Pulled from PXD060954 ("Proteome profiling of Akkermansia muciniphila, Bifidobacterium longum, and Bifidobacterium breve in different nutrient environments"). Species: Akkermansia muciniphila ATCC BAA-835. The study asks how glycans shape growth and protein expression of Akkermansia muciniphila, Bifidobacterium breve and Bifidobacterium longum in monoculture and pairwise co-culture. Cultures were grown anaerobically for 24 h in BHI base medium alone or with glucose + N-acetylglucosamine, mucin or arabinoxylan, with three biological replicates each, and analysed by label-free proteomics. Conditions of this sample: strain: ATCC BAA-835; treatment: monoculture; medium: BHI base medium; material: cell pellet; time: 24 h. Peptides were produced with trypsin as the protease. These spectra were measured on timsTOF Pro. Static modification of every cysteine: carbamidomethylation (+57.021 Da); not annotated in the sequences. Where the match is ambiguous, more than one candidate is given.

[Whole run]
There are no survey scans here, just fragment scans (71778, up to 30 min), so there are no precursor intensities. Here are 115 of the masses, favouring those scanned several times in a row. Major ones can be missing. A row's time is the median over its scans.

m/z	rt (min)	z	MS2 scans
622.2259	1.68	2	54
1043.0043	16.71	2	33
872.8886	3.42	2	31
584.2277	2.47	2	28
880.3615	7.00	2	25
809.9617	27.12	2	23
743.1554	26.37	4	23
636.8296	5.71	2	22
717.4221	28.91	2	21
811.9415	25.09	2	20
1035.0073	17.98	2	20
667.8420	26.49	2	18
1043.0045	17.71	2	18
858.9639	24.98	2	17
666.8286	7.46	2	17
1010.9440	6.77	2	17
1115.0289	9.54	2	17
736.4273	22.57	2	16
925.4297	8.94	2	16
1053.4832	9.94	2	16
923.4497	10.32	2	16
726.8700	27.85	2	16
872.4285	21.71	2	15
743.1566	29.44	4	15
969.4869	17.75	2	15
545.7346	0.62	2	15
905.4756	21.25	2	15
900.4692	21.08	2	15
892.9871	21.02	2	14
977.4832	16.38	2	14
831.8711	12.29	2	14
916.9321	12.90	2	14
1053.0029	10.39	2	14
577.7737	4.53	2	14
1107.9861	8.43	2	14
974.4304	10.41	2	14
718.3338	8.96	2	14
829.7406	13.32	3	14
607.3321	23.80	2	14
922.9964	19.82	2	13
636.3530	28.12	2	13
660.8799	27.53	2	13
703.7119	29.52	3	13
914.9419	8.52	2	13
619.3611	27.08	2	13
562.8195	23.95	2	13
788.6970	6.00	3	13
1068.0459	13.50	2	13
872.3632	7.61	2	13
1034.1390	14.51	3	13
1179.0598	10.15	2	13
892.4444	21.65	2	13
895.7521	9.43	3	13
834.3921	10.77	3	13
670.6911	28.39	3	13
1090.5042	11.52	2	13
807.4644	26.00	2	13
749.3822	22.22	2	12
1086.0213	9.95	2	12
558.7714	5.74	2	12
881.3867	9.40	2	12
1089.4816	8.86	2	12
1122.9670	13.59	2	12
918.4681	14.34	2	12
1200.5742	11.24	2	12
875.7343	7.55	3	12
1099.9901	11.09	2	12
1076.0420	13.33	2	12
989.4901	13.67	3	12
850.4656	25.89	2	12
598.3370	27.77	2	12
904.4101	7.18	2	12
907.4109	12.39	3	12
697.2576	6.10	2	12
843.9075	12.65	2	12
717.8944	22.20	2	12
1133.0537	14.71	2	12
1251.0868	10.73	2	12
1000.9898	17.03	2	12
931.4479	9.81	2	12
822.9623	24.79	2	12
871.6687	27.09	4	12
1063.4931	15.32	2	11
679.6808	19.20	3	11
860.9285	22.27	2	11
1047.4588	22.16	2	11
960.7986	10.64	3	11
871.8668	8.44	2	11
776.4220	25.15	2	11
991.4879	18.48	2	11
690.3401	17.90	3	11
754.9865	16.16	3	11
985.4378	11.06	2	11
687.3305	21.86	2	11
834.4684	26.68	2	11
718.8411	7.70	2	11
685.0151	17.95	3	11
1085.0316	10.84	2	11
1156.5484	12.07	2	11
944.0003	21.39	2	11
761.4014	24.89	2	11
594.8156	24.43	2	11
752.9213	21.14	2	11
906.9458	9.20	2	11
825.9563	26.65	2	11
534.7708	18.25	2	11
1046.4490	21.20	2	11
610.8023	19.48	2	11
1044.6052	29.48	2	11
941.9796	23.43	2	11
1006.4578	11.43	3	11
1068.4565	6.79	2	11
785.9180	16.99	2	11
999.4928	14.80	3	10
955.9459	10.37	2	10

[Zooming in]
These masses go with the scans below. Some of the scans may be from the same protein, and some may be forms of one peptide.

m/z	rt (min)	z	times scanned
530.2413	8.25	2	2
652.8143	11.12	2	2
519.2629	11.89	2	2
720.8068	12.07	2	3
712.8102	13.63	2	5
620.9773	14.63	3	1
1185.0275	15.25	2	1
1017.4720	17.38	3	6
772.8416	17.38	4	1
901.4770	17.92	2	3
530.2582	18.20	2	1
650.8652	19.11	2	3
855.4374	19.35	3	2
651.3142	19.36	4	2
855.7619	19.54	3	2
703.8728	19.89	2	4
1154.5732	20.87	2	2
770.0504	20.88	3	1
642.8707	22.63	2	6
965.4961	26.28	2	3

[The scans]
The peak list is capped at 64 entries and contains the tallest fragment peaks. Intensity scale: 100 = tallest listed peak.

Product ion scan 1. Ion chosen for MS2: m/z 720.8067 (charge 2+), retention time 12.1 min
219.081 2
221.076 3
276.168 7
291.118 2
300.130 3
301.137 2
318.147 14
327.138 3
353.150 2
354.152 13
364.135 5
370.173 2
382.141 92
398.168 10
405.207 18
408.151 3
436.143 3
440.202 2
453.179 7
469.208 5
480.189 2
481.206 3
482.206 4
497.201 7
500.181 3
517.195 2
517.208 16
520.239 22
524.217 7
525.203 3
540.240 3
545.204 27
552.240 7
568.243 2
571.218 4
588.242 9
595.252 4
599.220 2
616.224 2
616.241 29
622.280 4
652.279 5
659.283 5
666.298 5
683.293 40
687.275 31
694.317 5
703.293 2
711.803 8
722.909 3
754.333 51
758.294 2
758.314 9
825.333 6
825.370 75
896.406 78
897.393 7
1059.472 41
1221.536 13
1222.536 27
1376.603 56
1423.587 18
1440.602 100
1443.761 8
Ion assignments: 219.081 = b2, 276.168 = y2, 364.135 = b3-H2O, 382.141 = b3, 398.168 = int(AYY), 405.207 = y3, 469.208 = int(AYYA), 481.206 = b4-CH4SO, 517.208 = a4, 520.239 = y4, 545.204 = b4, 552.240 = b5-CH4SO, 588.242 = a5, 616.241 = b5, 659.283 = a6, 683.293 = y5, 687.275 = b6, 694.317 = b7-CH4SO, 711.803 = precursor-H2O++, 754.333 = y6, 758.314 = b7, 825.370 = y7, 896.406 = y8, 1059.472 = y9, 1222.536 = y10, 1440.602 = precursor
Sequence: M[Oxidation]AYYAAAYDETR - 99%
Protein: Type II and III secretion system protein (Amuc_1098, B2UR39)

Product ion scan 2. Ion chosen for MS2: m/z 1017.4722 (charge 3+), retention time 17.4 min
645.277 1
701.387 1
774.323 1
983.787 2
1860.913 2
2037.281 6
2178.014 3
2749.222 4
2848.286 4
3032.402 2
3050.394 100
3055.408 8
Ion assignments: 645.277 = b8, 774.323 = b9, 983.787 = y31+++, 1860.913 = y19, 2178.014 = y22, 2749.222 = y29, 2848.286 = y30, 3050.394 = precursor
Sequence: TTVGDGGGEVSDDPFGGGGESSSGLKPMPSIR - 60% / something else - 40%
Protein: Type II and III secretion system protein (Amuc_1098, B2UR39), if the peptide is right

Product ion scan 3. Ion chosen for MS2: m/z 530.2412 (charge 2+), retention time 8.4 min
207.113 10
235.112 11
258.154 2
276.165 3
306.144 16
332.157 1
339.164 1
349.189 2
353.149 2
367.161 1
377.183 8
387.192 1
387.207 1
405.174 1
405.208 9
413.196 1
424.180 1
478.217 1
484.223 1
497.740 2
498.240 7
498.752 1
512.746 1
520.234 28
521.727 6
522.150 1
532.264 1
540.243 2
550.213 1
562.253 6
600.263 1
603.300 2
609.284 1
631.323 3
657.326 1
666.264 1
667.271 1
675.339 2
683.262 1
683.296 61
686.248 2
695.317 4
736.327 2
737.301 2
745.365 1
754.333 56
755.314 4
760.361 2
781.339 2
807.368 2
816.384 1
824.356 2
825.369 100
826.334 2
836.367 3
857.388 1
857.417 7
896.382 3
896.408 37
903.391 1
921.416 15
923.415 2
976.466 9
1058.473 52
Compared with scan 1, this peptide measures about 381.13 Da lighter. Shared peaks include that scan's y2, y3, y4, y5, y6, y7 and y8. Shifted by that mass: that scan's b6 to 306.144 (b3 here), b7 to 377.183 (b4 here).
Ion assignments: 207.113 = a2, 258.154 = y2-H2O, 276.165 = y2, 306.144 = b3, 377.183 = b4, 405.208 = y3, 520.234 = y4, 521.727 = precursor-NH3++, 540.243 = b5, 666.264 = y5-NH3, 683.296 = y5, 736.327 = y6-H2O, 737.301 = y6-NH3, 754.333 = y6, 825.369 = y7, 896.408 = y8
Sequence: YAAAYDETR - 99%
Protein: Type II and III secretion system protein (Amuc_1098, B2UR39)

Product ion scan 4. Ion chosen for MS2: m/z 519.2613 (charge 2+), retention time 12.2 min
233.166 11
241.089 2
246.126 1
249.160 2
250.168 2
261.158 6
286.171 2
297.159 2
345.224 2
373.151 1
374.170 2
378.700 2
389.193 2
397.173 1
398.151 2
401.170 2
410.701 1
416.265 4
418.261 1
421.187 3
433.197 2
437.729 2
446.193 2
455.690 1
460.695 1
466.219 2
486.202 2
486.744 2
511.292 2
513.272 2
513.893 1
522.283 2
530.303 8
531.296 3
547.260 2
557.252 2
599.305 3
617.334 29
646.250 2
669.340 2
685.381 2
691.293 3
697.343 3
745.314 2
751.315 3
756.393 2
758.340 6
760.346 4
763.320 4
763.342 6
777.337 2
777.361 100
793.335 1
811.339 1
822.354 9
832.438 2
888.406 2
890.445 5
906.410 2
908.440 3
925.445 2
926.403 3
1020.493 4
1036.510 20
Ion assignments: 233.166 = a2, 261.158 = b2, 345.224 = y3, 389.193 = y7++, 416.265 = y4, 421.187 = b3, 513.272 = y5-NH3, 530.303 = y5, 617.334 = y6, 760.346 = y7-NH3, 777.361 = y7, 890.445 = y8
Sequence: FICSNAGLR - 99%
Protein: Type II and III secretion system protein (Amuc_1098, B2UR39)

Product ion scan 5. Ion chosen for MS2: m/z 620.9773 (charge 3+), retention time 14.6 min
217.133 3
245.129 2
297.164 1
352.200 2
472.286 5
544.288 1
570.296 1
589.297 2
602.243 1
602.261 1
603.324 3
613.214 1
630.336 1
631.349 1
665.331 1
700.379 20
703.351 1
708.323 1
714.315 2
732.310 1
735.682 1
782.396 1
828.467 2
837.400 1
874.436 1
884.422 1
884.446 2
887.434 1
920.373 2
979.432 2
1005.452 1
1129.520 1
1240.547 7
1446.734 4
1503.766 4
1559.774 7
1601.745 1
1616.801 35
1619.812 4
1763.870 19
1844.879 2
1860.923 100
Ion assignments: 217.133 = a2, 245.129 = b2, 472.286 = y4, 602.261 = b7, 603.324 = y5, 630.336 = y12++, 700.379 = y6, 828.467 = y7, 920.373 = b11, 1559.774 = y16, 1616.801 = y17, 1763.870 = y18, 1860.923 = precursor
Sequence: PFGGGGESSSGLKPMPSIR - 99%
Protein: Type II and III secretion system protein (Amuc_1098, B2UR39)

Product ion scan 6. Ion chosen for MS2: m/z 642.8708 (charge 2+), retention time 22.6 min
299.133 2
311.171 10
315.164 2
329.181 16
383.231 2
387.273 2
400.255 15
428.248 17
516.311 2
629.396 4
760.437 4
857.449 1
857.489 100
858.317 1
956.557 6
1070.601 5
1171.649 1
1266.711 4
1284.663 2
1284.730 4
Ion assignments: 311.171 = b3-H2O, 315.164 = int(TNV), 329.181 = b3, 387.273 = y3, 400.255 = a4, 428.248 = b4, 516.311 = y4, 629.396 = y5, 760.437 = y6, 857.489 = y7, 956.557 = y8, 1070.601 = y9, 1171.649 = y10, 1284.730 = precursor
Sequence: LTNVPMLEVLR - 99%
Protein: Type II and III secretion system protein (Amuc_1098, B2UR39)

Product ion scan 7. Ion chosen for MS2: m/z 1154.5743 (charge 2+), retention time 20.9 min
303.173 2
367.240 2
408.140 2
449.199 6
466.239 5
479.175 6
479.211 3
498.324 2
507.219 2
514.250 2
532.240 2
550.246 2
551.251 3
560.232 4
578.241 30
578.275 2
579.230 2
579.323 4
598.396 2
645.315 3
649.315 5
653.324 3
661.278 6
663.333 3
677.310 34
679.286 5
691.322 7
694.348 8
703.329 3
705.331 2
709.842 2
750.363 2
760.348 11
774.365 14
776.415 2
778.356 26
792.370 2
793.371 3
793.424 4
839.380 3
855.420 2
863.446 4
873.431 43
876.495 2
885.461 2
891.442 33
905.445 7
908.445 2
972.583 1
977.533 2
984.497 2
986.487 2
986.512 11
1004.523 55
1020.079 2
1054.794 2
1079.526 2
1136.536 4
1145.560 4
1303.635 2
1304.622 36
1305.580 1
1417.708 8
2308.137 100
Ion assignments: 303.173 = y2, 408.140 = int(EDY), 449.199 = int(DYAV), 466.239 = y3, 479.175 = int(EDYA), 550.246 = a5, 560.232 = b5-H2O, 578.241 = b5, 579.323 = y4, 649.315 = a6, 677.310 = b6, 694.348 = y5, 750.363 = a7, 760.348 = b7-H2O, 778.356 = b7, 793.424 = y6, 863.446 = a8, 873.431 = b8-H2O, 891.442 = b8, 908.445 = y7, 986.512 = b9-H2O, 1004.523 = b9, 1079.526 = y9, 1136.536 = y10, 1145.560 = precursor-H2O++, 1304.622 = y12, 1417.708 = y13, 2308.137 = precursor
Sequence: VEDYAVTILPAGGNDVDLYQR - 99%
Protein: Type II and III secretion system protein (Amuc_1098, B2UR39)

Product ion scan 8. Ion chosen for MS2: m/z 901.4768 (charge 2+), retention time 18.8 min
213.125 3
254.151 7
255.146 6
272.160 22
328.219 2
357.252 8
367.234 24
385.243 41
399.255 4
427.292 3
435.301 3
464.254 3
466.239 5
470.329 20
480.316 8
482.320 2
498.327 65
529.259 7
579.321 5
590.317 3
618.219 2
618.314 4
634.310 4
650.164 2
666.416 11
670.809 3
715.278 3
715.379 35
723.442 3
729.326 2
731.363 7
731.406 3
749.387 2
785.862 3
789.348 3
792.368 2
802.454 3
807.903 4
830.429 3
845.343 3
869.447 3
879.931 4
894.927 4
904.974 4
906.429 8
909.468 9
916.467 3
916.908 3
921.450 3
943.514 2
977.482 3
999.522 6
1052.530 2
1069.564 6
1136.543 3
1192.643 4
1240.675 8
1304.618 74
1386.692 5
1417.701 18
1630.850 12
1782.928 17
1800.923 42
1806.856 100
Relative to scan 7, this peptide measures about 506.19 Da lighter. Recurring here: that scan's y3, y4, y12 and y13. Shifted by that mass: scan 7's b7 to 272.160 (b3 here), b8 to 385.243 (b4 here), b9 to 498.327 (b5 here).
Ion assignments: 254.151 = b3-H2O, 272.160 = b3, 367.234 = b4-H2O, 385.243 = b4, 427.292 = int(VTIL), 466.239 = y3, 470.329 = a5, 480.316 = b5-H2O, 498.327 = b5, 579.321 = y4, 666.416 = b7, 723.442 = b8, 807.903 = y15-NH3++, 1304.618 = y12, 1417.701 = y13
Sequence: AVTILPAGGNDVDLYQR - 90%
Protein: Type II and III secretion system protein (Amuc_1098, B2UR39)

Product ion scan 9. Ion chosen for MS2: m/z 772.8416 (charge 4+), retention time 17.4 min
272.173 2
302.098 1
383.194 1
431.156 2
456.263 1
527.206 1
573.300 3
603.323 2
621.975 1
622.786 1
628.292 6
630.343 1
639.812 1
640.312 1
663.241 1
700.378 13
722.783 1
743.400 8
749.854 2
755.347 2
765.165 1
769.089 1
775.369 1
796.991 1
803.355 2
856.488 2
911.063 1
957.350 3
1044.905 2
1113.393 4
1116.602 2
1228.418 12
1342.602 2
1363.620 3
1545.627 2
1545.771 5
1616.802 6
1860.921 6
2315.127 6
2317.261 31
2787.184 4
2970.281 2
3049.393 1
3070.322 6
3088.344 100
Ion assignments: 603.323 = y5, 630.343 = y12++, 700.378 = y6, 1113.393 = b12, 1228.418 = b13, 1616.802 = y17, 1860.921 = y19, 2787.184 = y29, 2970.281 = y31-NH3, 3088.344 = precursor
Sequence: TTVGDGGGEVSDDPFGGGGESSSGLKPMPSIR and a calcium ion in place of two protons (+37.947 Da), position not fixed by the fragments - 40% / something else - 60%
Protein: Type II and III secretion system protein (Amuc_1098, B2UR39), if the peptide is right

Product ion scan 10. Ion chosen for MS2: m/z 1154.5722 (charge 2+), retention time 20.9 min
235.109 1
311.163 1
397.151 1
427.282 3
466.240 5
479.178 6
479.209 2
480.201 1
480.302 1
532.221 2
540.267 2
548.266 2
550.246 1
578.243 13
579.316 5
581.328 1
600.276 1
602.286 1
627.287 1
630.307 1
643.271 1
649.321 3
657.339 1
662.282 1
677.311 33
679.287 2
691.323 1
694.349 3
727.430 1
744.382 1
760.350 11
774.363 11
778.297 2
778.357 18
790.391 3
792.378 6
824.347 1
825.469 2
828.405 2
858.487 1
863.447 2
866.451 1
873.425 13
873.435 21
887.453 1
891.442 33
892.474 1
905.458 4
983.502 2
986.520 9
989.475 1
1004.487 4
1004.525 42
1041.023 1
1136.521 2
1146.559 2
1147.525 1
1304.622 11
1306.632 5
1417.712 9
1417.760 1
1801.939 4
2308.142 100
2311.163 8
The same precursor as scan 7 and at about the same time. Shared peaks include scan 7's b7, b8, b9, y3, y5, y10, y12 and y13.
Ion assignments: 235.109 = int(YA), 466.240 = y3, 479.178 = int(EDYA), 550.246 = a5, 578.243 = b5, 649.321 = a6, 677.311 = b6, 694.349 = y5, 760.350 = b7-H2O, 778.357 = b7, 863.447 = a8, 873.435 = b8-H2O, 891.442 = b8, 892.474 = y17-H2O++, 986.520 = b9-H2O, 1004.525 = b9, 1136.521 = y10, 1304.622 = y12, 1417.712 = y13, 1801.939 = y17, 2308.142 = precursor
Sequence: VEDYAVTILPAGGNDVDLYQR - 99%
Protein: Type II and III secretion system protein (Amuc_1098, B2UR39)

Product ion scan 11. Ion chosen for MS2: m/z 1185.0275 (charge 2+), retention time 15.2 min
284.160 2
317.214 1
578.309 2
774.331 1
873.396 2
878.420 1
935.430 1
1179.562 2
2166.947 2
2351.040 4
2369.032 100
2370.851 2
Ion assignments: 284.160 = b3-H2O, 317.214 = y3, 578.309 = y6, 774.331 = b9, 873.396 = b10, 878.420 = y10, 935.430 = y11, 1179.562 = y13, 2166.947 = y24, 2369.032 = precursor
Sequence: TTVGDGGGEVSDDPFGGGGESSSGLK - 75% / TTVGDGGGDVSEDPFGGGGESSSGLK - 15%
The fragments do not clearly separate these candidates.
Protein: Type II and III secretion system protein (Amuc_1098, B2UR39), if the peptide is right

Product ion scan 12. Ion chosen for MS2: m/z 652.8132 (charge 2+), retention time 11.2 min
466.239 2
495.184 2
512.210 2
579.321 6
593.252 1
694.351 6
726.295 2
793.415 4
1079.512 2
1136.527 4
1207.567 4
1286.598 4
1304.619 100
Against scan 10, this peptide measures about 1003.52 Da lighter. Shared peaks include that scan's y3, y5 and y10.
Ion assignments: 466.239 = y3, 495.184 = b6-NH3, 512.210 = b6, 579.321 = y4, 694.351 = y5, 726.295 = b8, 793.415 = y6, 1079.512 = y9, 1136.527 = y10, 1207.567 = y11, 1304.619 = precursor
Sequence: PAGGNDVDLYQR - 99%
Protein: Type II and III secretion system protein (Amuc_1098, B2UR39)

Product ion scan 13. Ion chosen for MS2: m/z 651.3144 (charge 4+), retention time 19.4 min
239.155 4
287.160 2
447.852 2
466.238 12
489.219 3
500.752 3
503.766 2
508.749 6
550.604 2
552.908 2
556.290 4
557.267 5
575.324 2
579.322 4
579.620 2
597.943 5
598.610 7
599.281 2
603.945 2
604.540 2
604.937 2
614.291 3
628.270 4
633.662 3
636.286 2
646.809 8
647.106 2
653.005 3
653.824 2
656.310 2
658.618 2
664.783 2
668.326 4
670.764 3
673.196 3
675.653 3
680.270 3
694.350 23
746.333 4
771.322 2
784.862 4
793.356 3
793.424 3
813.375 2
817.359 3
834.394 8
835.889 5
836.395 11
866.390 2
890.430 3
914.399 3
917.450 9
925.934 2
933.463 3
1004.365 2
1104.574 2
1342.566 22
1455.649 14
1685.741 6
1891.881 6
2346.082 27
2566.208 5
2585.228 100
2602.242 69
Ion assignments: 466.238 = y3, 508.749 = b9-H2O++, 579.322 = y4, 646.809 = precursor-H2O++++, 694.350 = y5, 746.333 = b6-NH3, 784.862 = y14++, 793.424 = y6, 834.394 = b7, 933.463 = b8, 1342.566 = y12, 1455.649 = y13, 1891.881 = b18-NH3, 2346.082 = y21, 2602.242 = precursor
Sequence: QKVEDYAVTILPAGGNDVDLYQR with a calcium ion in place of two protons (+37.947 Da); the site is not settled - 40% / something else - 60%
Protein: Type II and III secretion system protein (Amuc_1098, B2UR39), if the peptide is right

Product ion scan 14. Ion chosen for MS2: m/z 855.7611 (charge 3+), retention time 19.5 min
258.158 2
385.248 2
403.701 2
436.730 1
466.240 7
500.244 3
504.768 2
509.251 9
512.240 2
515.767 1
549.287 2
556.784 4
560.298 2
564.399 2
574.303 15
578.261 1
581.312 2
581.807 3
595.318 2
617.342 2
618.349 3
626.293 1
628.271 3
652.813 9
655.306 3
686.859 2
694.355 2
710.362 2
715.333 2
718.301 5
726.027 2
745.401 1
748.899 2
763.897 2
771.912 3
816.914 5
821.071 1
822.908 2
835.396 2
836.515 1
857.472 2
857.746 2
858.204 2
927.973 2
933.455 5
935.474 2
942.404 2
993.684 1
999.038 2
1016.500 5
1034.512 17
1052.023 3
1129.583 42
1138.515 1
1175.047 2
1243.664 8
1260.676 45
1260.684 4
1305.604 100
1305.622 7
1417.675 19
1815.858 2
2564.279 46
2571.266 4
Ion assignments: 466.240 = y3, 509.251 = b9-NH3++, 512.240 = y8++, 574.303 = b10++, 694.355 = y5, 771.912 = b15++, 816.914 = y15++, 1016.500 = b9-H2O, 1034.512 = b9, 1129.583 = b10-H2O, 1243.664 = b11-NH3, 1260.684 = b11, 1305.604 = y12
Sequence: QKVEDYAVTILPAGGN[Deamidated]DVDLYQR - 80% / something else - 20%
Protein: Type II and III secretion system protein (Amuc_1098, B2UR39), if the peptide is right

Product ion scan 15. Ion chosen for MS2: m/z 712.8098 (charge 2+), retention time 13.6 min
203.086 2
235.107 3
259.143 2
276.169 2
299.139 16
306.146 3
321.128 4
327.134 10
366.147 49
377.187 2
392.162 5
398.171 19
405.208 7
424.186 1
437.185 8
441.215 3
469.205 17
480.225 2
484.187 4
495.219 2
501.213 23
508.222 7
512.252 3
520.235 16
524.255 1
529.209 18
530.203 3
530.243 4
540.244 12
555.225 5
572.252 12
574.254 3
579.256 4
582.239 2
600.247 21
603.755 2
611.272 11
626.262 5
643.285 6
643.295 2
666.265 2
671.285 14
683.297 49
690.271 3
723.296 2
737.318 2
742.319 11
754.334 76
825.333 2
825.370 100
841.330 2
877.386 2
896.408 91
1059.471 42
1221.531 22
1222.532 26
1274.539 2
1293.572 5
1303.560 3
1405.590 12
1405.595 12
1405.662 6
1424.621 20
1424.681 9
Relative to scan 1, the neutral mass is about 15.99 Da lighter. Shared peaks include that scan's y3, y4, y5, y6, y7, y8, y9 and y10. Shifted by that mass: scan 1's b2 to 203.086, b3 to 366.147, b4 to 529.209, b5 to 600.247, b6 to 671.285.
Ion assignments: 203.086 = b2, 235.107 = int(AY), 276.169 = y2, 299.139 = int(YY-CO), 306.146 = int(YAA), 327.134 = int(YY), 366.147 = b3, 398.171 = int(AYY), 405.208 = y3, 469.205 = int(AYYA), 501.213 = a4, 520.235 = y4, 529.209 = b4, 530.243 = y9++, 572.252 = a5, 582.239 = b5-H2O, 600.247 = b5, 643.285 = a6, 666.265 = y5-NH3, 671.285 = b6, 683.297 = y5, 742.319 = b7, 754.334 = y6, 825.370 = y7, 896.408 = y8, 1059.471 = y9, 1222.532 = y10, 1293.572 = y11
Sequence: MAYYAAAYDETR - 99%
Protein: Type II and III secretion system protein (Amuc_1098, B2UR39)

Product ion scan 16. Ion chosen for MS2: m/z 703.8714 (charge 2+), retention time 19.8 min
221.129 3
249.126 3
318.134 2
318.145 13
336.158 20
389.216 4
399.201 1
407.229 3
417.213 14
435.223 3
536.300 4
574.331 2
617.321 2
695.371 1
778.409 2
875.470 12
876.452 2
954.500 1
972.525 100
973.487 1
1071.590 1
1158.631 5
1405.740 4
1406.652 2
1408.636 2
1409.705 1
Ion assignments: 221.129 = a2, 249.126 = b2, 318.145 = b3-H2O, 336.158 = b3, 399.201 = int(PPGF), 407.229 = a4, 417.213 = b4-H2O, 435.223 = b4, 536.300 = y10++, 574.331 = y5, 695.371 = precursor-NH3++, 778.409 = y7, 875.470 = y8, 954.500 = y9-H2O, 972.525 = y9, 1071.590 = y10, 1158.631 = y11
Sequence: TFSVPPGFQSALR - 99%
Protein: Type II and III secretion system protein (Amuc_1098, B2UR39)

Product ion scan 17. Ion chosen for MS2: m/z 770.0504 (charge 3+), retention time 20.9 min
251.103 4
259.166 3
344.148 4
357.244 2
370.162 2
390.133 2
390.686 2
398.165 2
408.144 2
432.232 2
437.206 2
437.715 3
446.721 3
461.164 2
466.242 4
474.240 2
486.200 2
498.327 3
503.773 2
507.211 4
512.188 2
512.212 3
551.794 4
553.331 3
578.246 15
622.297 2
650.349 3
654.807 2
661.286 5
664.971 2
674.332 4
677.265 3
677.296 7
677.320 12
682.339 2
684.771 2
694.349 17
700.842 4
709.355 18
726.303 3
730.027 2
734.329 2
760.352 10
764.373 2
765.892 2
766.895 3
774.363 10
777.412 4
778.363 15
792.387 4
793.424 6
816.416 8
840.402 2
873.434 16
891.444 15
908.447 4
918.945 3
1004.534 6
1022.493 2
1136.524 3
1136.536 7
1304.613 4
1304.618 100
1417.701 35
The same neutral mass as scan 10, at another charge and at about the same time. Shared peaks include that scan's b7, b8, b9, y3, y5, y10, y12 and y13.
Ion assignments: 344.148 = b3, 390.133 = int(EDY-H2O), 408.144 = int(EDY), 466.242 = y3, 507.211 = b4, 512.212 = int(PAGGND), 578.246 = b5, 677.320 = b6, 694.349 = y5, 700.842 = y13-NH3++, 709.355 = y13++, 760.352 = b7-H2O, 764.373 = precursor-NH3+++, 765.892 = y14++, 778.363 = b7, 793.424 = y6, 816.416 = y15++, 873.434 = b8-H2O, 891.444 = b8, 908.447 = y7, 1004.534 = b9, 1022.493 = y8, 1136.536 = y10, 1304.618 = y12, 1417.701 = y13
Sequence: VEDYAVTILPAGGNDVDLYQR - 99%
Protein: Type II and III secretion system protein (Amuc_1098, B2UR39)

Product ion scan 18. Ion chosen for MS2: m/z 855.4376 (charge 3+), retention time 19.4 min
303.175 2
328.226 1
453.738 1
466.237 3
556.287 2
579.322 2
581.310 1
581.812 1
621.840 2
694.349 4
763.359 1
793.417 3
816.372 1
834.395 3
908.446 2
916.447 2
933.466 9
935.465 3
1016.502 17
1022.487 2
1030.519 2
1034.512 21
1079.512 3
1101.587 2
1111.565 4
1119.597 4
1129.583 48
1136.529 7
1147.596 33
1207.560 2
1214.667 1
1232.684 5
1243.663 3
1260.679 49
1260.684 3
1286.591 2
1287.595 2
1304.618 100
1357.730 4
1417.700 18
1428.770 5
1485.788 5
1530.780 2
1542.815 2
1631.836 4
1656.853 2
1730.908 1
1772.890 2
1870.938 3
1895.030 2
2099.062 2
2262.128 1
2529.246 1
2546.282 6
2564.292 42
Compared with scan 7, this peptide measures about 256.16 Da heavier. Shared peaks include scan 7's y4, y5, y6, y7, y9, y10, y12 and y13. Shifted by that mass: scan 7's b5 to 834.395 (b7 here), b6 to 933.466 (b8 here), b7 to 1034.512 (b9 here), b8 to 1147.596 (b10 here), b9 to 1260.684 (b11 here).
Ion assignments: 303.175 = y2, 466.237 = y3, 579.322 = y4, 621.840 = b11-H2O++, 694.349 = y5, 763.359 = b6, 793.417 = y6, 834.395 = b7, 908.446 = y7, 916.447 = b8-NH3, 933.466 = b8, 1016.502 = b9-H2O, 1022.487 = y8, 1034.512 = b9, 1079.512 = y9, 1119.597 = a10, 1129.583 = b10-H2O, 1136.529 = y10, 1147.596 = b10, 1207.560 = y11, 1232.684 = a11, 1243.663 = b11-NH3, 1260.684 = b11, 1287.595 = y12-NH3, 1304.618 = y12, 1357.730 = b12, 1417.700 = y13, 1428.770 = b13, 1485.788 = b14, 1530.780 = y14, 1542.815 = b15, 1631.836 = y15, 1656.853 = b16, 1730.908 = y16, 1870.938 = b18, 2099.062 = b20, 2262.128 = b21, 2564.292 = precursor
Sequence: QKVEDYAVTILPAGGNDVDLYQR - 99%
Protein: Type II and III secretion system protein (Amuc_1098, B2UR39)

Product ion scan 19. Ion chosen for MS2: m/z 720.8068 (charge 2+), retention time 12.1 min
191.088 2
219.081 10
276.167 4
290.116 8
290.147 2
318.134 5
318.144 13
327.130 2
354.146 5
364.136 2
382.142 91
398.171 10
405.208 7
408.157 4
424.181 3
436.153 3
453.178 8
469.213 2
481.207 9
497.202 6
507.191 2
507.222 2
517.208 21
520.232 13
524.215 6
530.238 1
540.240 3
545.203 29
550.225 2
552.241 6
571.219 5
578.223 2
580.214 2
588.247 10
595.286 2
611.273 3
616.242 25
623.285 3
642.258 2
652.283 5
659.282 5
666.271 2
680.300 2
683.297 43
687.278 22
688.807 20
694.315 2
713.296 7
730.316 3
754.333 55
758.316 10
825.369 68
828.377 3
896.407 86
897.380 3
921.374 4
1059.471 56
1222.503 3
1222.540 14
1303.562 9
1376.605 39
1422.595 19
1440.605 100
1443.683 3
Same precursor as scan 1 and at about the same time. Shared peaks include that scan's y3, y4, y5, y6, y7, y8, y9 and y10.
Ion assignments: 219.081 = b2, 276.167 = y2, 318.144 = b3-CH4SO, 354.146 = a3, 382.142 = b3, 398.171 = int(AYY), 405.208 = y3, 481.207 = b4-CH4SO, 517.208 = a4, 520.232 = y4, 530.238 = y9++, 545.203 = b4, 552.241 = b5-CH4SO, 588.247 = a5, 616.242 = b5, 659.282 = a6, 666.271 = y5-NH3, 683.297 = y5, 687.278 = b6, 688.807 = precursor-CH4SO++, 694.315 = b7-CH4SO, 730.316 = a7, 754.333 = y6, 758.316 = b7, 825.369 = y7, 896.407 = y8, 921.374 = b8, 1059.471 = y9, 1222.540 = y10, 1440.605 = precursor
Sequence: M[Oxidation]AYYAAAYDETR - 99%
Protein: Type II and III secretion system protein (Amuc_1098, B2UR39)

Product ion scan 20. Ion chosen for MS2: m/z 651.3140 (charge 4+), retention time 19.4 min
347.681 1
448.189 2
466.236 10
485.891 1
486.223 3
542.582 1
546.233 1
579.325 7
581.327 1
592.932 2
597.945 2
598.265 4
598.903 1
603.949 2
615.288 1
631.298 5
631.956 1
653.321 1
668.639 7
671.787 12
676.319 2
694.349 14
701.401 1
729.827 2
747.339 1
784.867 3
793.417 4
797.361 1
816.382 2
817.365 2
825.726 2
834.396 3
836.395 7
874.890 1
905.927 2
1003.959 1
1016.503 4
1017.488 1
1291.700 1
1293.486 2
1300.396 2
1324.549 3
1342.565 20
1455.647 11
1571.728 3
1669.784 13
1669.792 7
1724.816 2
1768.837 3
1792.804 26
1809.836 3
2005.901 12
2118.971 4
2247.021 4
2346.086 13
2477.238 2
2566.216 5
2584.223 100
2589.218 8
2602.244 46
Relative to scan 18, the neutral mass is about 37.94 Da heavier. Recurring here: that scan's b7, y3, y4, y5 and y6. Shifted by that mass: that scan's y12 to 1342.565, y13 to 1455.647, y15 to 1669.784, y16 to 1768.837.
Ion assignments: 347.681 = y5++, 466.236 = y3, 579.325 = y4, 671.787 = y12++, 694.349 = y5, 784.867 = y14++, 793.417 = y6, 816.382 = b7-H2O, 817.365 = b7-NH3, 834.396 = b7, 1003.959 = b19-NH3++, 1016.503 = b9-H2O, 1017.488 = b9-NH3, 1324.549 = y12-H2O, 1342.565 = y12, 1455.647 = y13, 1669.784 = y15, 1768.837 = y16, 1792.804 = b17-NH3, 1809.836 = b17, 2005.901 = b19-H2O, 2118.971 = b20-H2O, 2247.021 = y20, 2346.086 = y21, 2602.244 = precursor
Sequence: QKVEDYAVTILPAGGNDVDLYQR with a calcium ion in place of two protons (+37.947 Da) (unlocalised) - 90%
Protein: Type II and III secretion system protein (Amuc_1098, B2UR39)

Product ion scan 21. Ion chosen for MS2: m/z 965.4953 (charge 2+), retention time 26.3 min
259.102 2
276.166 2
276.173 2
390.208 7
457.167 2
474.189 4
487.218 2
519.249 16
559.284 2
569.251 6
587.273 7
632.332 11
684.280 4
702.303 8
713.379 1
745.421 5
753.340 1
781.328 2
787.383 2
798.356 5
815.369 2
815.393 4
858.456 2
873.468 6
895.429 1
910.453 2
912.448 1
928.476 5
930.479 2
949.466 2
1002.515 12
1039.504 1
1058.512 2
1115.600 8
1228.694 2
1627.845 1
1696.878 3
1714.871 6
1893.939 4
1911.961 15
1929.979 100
Ion assignments: 259.102 = int(SGN), 276.166 = y2, 390.208 = y3, 457.167 = b5-NH3, 474.189 = b5, 519.249 = y4, 559.284 = a6, 587.273 = b6, 632.332 = y5, 684.280 = b7-H2O, 702.303 = b7, 745.421 = y6, 798.356 = b8-NH3, 815.393 = b8, 873.468 = y7, 910.453 = b9-H2O, 928.476 = b9, 1002.515 = y8, 1039.504 = b10-H2O, 1115.600 = y9, 1228.694 = y10, 1627.845 = y14, 1696.878 = y15-H2O, 1714.871 = y15, 1929.979 = precursor
Sequence: NTSGNLDLIEQLIENTR - 99%
Protein: Type II and III secretion system protein (Amuc_1098, B2UR39)

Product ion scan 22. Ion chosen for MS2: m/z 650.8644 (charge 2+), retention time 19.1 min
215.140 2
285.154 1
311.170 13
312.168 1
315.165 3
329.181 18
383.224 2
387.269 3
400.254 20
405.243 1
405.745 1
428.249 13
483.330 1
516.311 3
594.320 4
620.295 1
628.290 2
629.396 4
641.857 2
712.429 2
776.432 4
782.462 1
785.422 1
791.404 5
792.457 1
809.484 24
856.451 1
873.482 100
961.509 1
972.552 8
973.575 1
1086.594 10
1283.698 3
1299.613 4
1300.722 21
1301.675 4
Against scan 6, this peptide measures about 15.99 Da heavier. Shared peaks include that scan's b3, b4, y3, y4 and y5. Moved by the same mass: that scan's y6 to 776.432, y7 to 873.482, y8 to 972.552, y9 to 1086.594.
Ion assignments: 215.140 = b2, 311.170 = b3-H2O, 315.165 = int(TNV), 329.181 = b3, 387.269 = y3, 400.254 = a4, 428.249 = b4, 516.311 = y4, 594.320 = y10++, 629.396 = y5, 641.857 = precursor-H2O++, 712.429 = y6-CH4SO, 776.432 = y6, 785.422 = b7, 809.484 = y7-CH4SO, 856.451 = y7-NH3, 873.482 = y7, 972.552 = y8, 1086.594 = y9, 1300.722 = precursor
Sequence: LTNVPM[Oxidation]LEVLR - 99%
Protein: Type II and III secretion system protein (Amuc_1098, B2UR39)

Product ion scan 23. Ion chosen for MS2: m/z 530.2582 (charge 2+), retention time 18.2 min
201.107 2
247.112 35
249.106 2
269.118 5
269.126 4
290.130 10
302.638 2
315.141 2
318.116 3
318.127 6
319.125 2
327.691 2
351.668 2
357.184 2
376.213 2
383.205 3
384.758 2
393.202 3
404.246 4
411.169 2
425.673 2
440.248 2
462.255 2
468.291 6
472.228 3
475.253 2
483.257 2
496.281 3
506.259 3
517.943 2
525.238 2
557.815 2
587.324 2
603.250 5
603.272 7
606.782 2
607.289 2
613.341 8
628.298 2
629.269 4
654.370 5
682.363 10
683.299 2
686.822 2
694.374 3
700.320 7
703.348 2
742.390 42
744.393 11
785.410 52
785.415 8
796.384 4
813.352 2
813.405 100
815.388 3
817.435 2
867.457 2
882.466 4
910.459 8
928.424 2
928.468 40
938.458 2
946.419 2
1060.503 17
Ion assignments: 247.112 = y2, 290.130 = a2, 318.127 = b2, 383.205 = int(ERP), 472.228 = int(WER), 603.272 = b4, 613.341 = y5, 683.299 = b5-NH3, 700.320 = b5, 742.390 = y6, 785.410 = a6, 796.384 = b6-NH3, 813.405 = b6, 882.466 = a7, 910.459 = b7, 928.468 = y7
Sequence: MWERPIPM - 99%
Protein: Type II and III secretion system protein (Amuc_1098, B2UR39)

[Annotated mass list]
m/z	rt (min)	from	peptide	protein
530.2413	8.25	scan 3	YAAAYDETR	Type II and III secretion system protein (B2UR39)
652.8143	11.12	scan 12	PAGGNDVDLYQR	Type II and III secretion system protein (B2UR39)
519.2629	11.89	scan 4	FICSNAGLR	Type II and III secretion system protein (B2UR39)
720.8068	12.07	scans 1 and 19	M[Oxidation]AYYAAAYDETR	Type II and III secretion system protein (B2UR39)
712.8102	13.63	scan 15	MAYYAAAYDETR	Type II and III secretion system protein (B2UR39)
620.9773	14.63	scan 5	PFGGGGESSSGLKPMPSIR	Type II and III secretion system protein (B2UR39)
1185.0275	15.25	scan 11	TTVGDGGGEVSDDPFGGGGESSSGLK (uncertain)	Type II and III secretion system protein (B2UR39), if the peptide is right
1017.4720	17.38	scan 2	TTVGDGGGEVSDDPFGGGGESSSGLKPMPSIR (uncertain)	Type II and III secretion system protein (B2UR39), if the peptide is right
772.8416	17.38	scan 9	TTVGDGGGEVSDDPFGGGGESSSGLKPMPSIR plus a calcium ion in place of two protons (+37.947 Da), site not determined (only a guess)	Type II and III secretion system protein (B2UR39), if the peptide is right
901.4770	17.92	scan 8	AVTILPAGGNDVDLYQR	Type II and III secretion system protein (B2UR39)
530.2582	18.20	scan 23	MWERPIPM	Type II and III secretion system protein (B2UR39)
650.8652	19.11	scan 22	LTNVPM[Oxidation]LEVLR	Type II and III secretion system protein (B2UR39)
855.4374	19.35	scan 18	QKVEDYAVTILPAGGNDVDLYQR	Type II and III secretion system protein (B2UR39)
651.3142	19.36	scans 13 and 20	QKVEDYAVTILPAGGNDVDLYQR, carrying a calcium ion in place of two protons (+37.947 Da) at an undetermined site	Type II and III secretion system protein (B2UR39)
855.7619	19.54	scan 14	QKVEDYAVTILPAGGN[Deamidated]DVDLYQR (uncertain)	Type II and III secretion system protein (B2UR39), if the peptide is right
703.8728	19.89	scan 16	TFSVPPGFQSALR	Type II and III secretion system protein (B2UR39)
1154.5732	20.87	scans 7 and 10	VEDYAVTILPAGGNDVDLYQR	Type II and III secretion system protein (B2UR39)
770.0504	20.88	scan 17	VEDYAVTILPAGGNDVDLYQR	Type II and III secretion system protein (B2UR39)
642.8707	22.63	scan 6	LTNVPMLEVLR	Type II and III secretion system protein (B2UR39)
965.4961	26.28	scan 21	NTSGNLDLIEQLIENTR	Type II and III secretion system protein (B2UR39)

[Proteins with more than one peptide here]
- Scans 1, 3, 4, 5, 6, 7, 8, 10, 12, 15, 16, 17, 18, 19, 20, 21, 22 and 23: 12 peptides of Type II and III secretion system protein (Amuc_1098, B2UR39). These scans cover residues 232-243, 253-260, 382-437, 451-469 and 498-514 of its 907 residues. Scans 2, 9, 11, 13 and 14 may belong here too.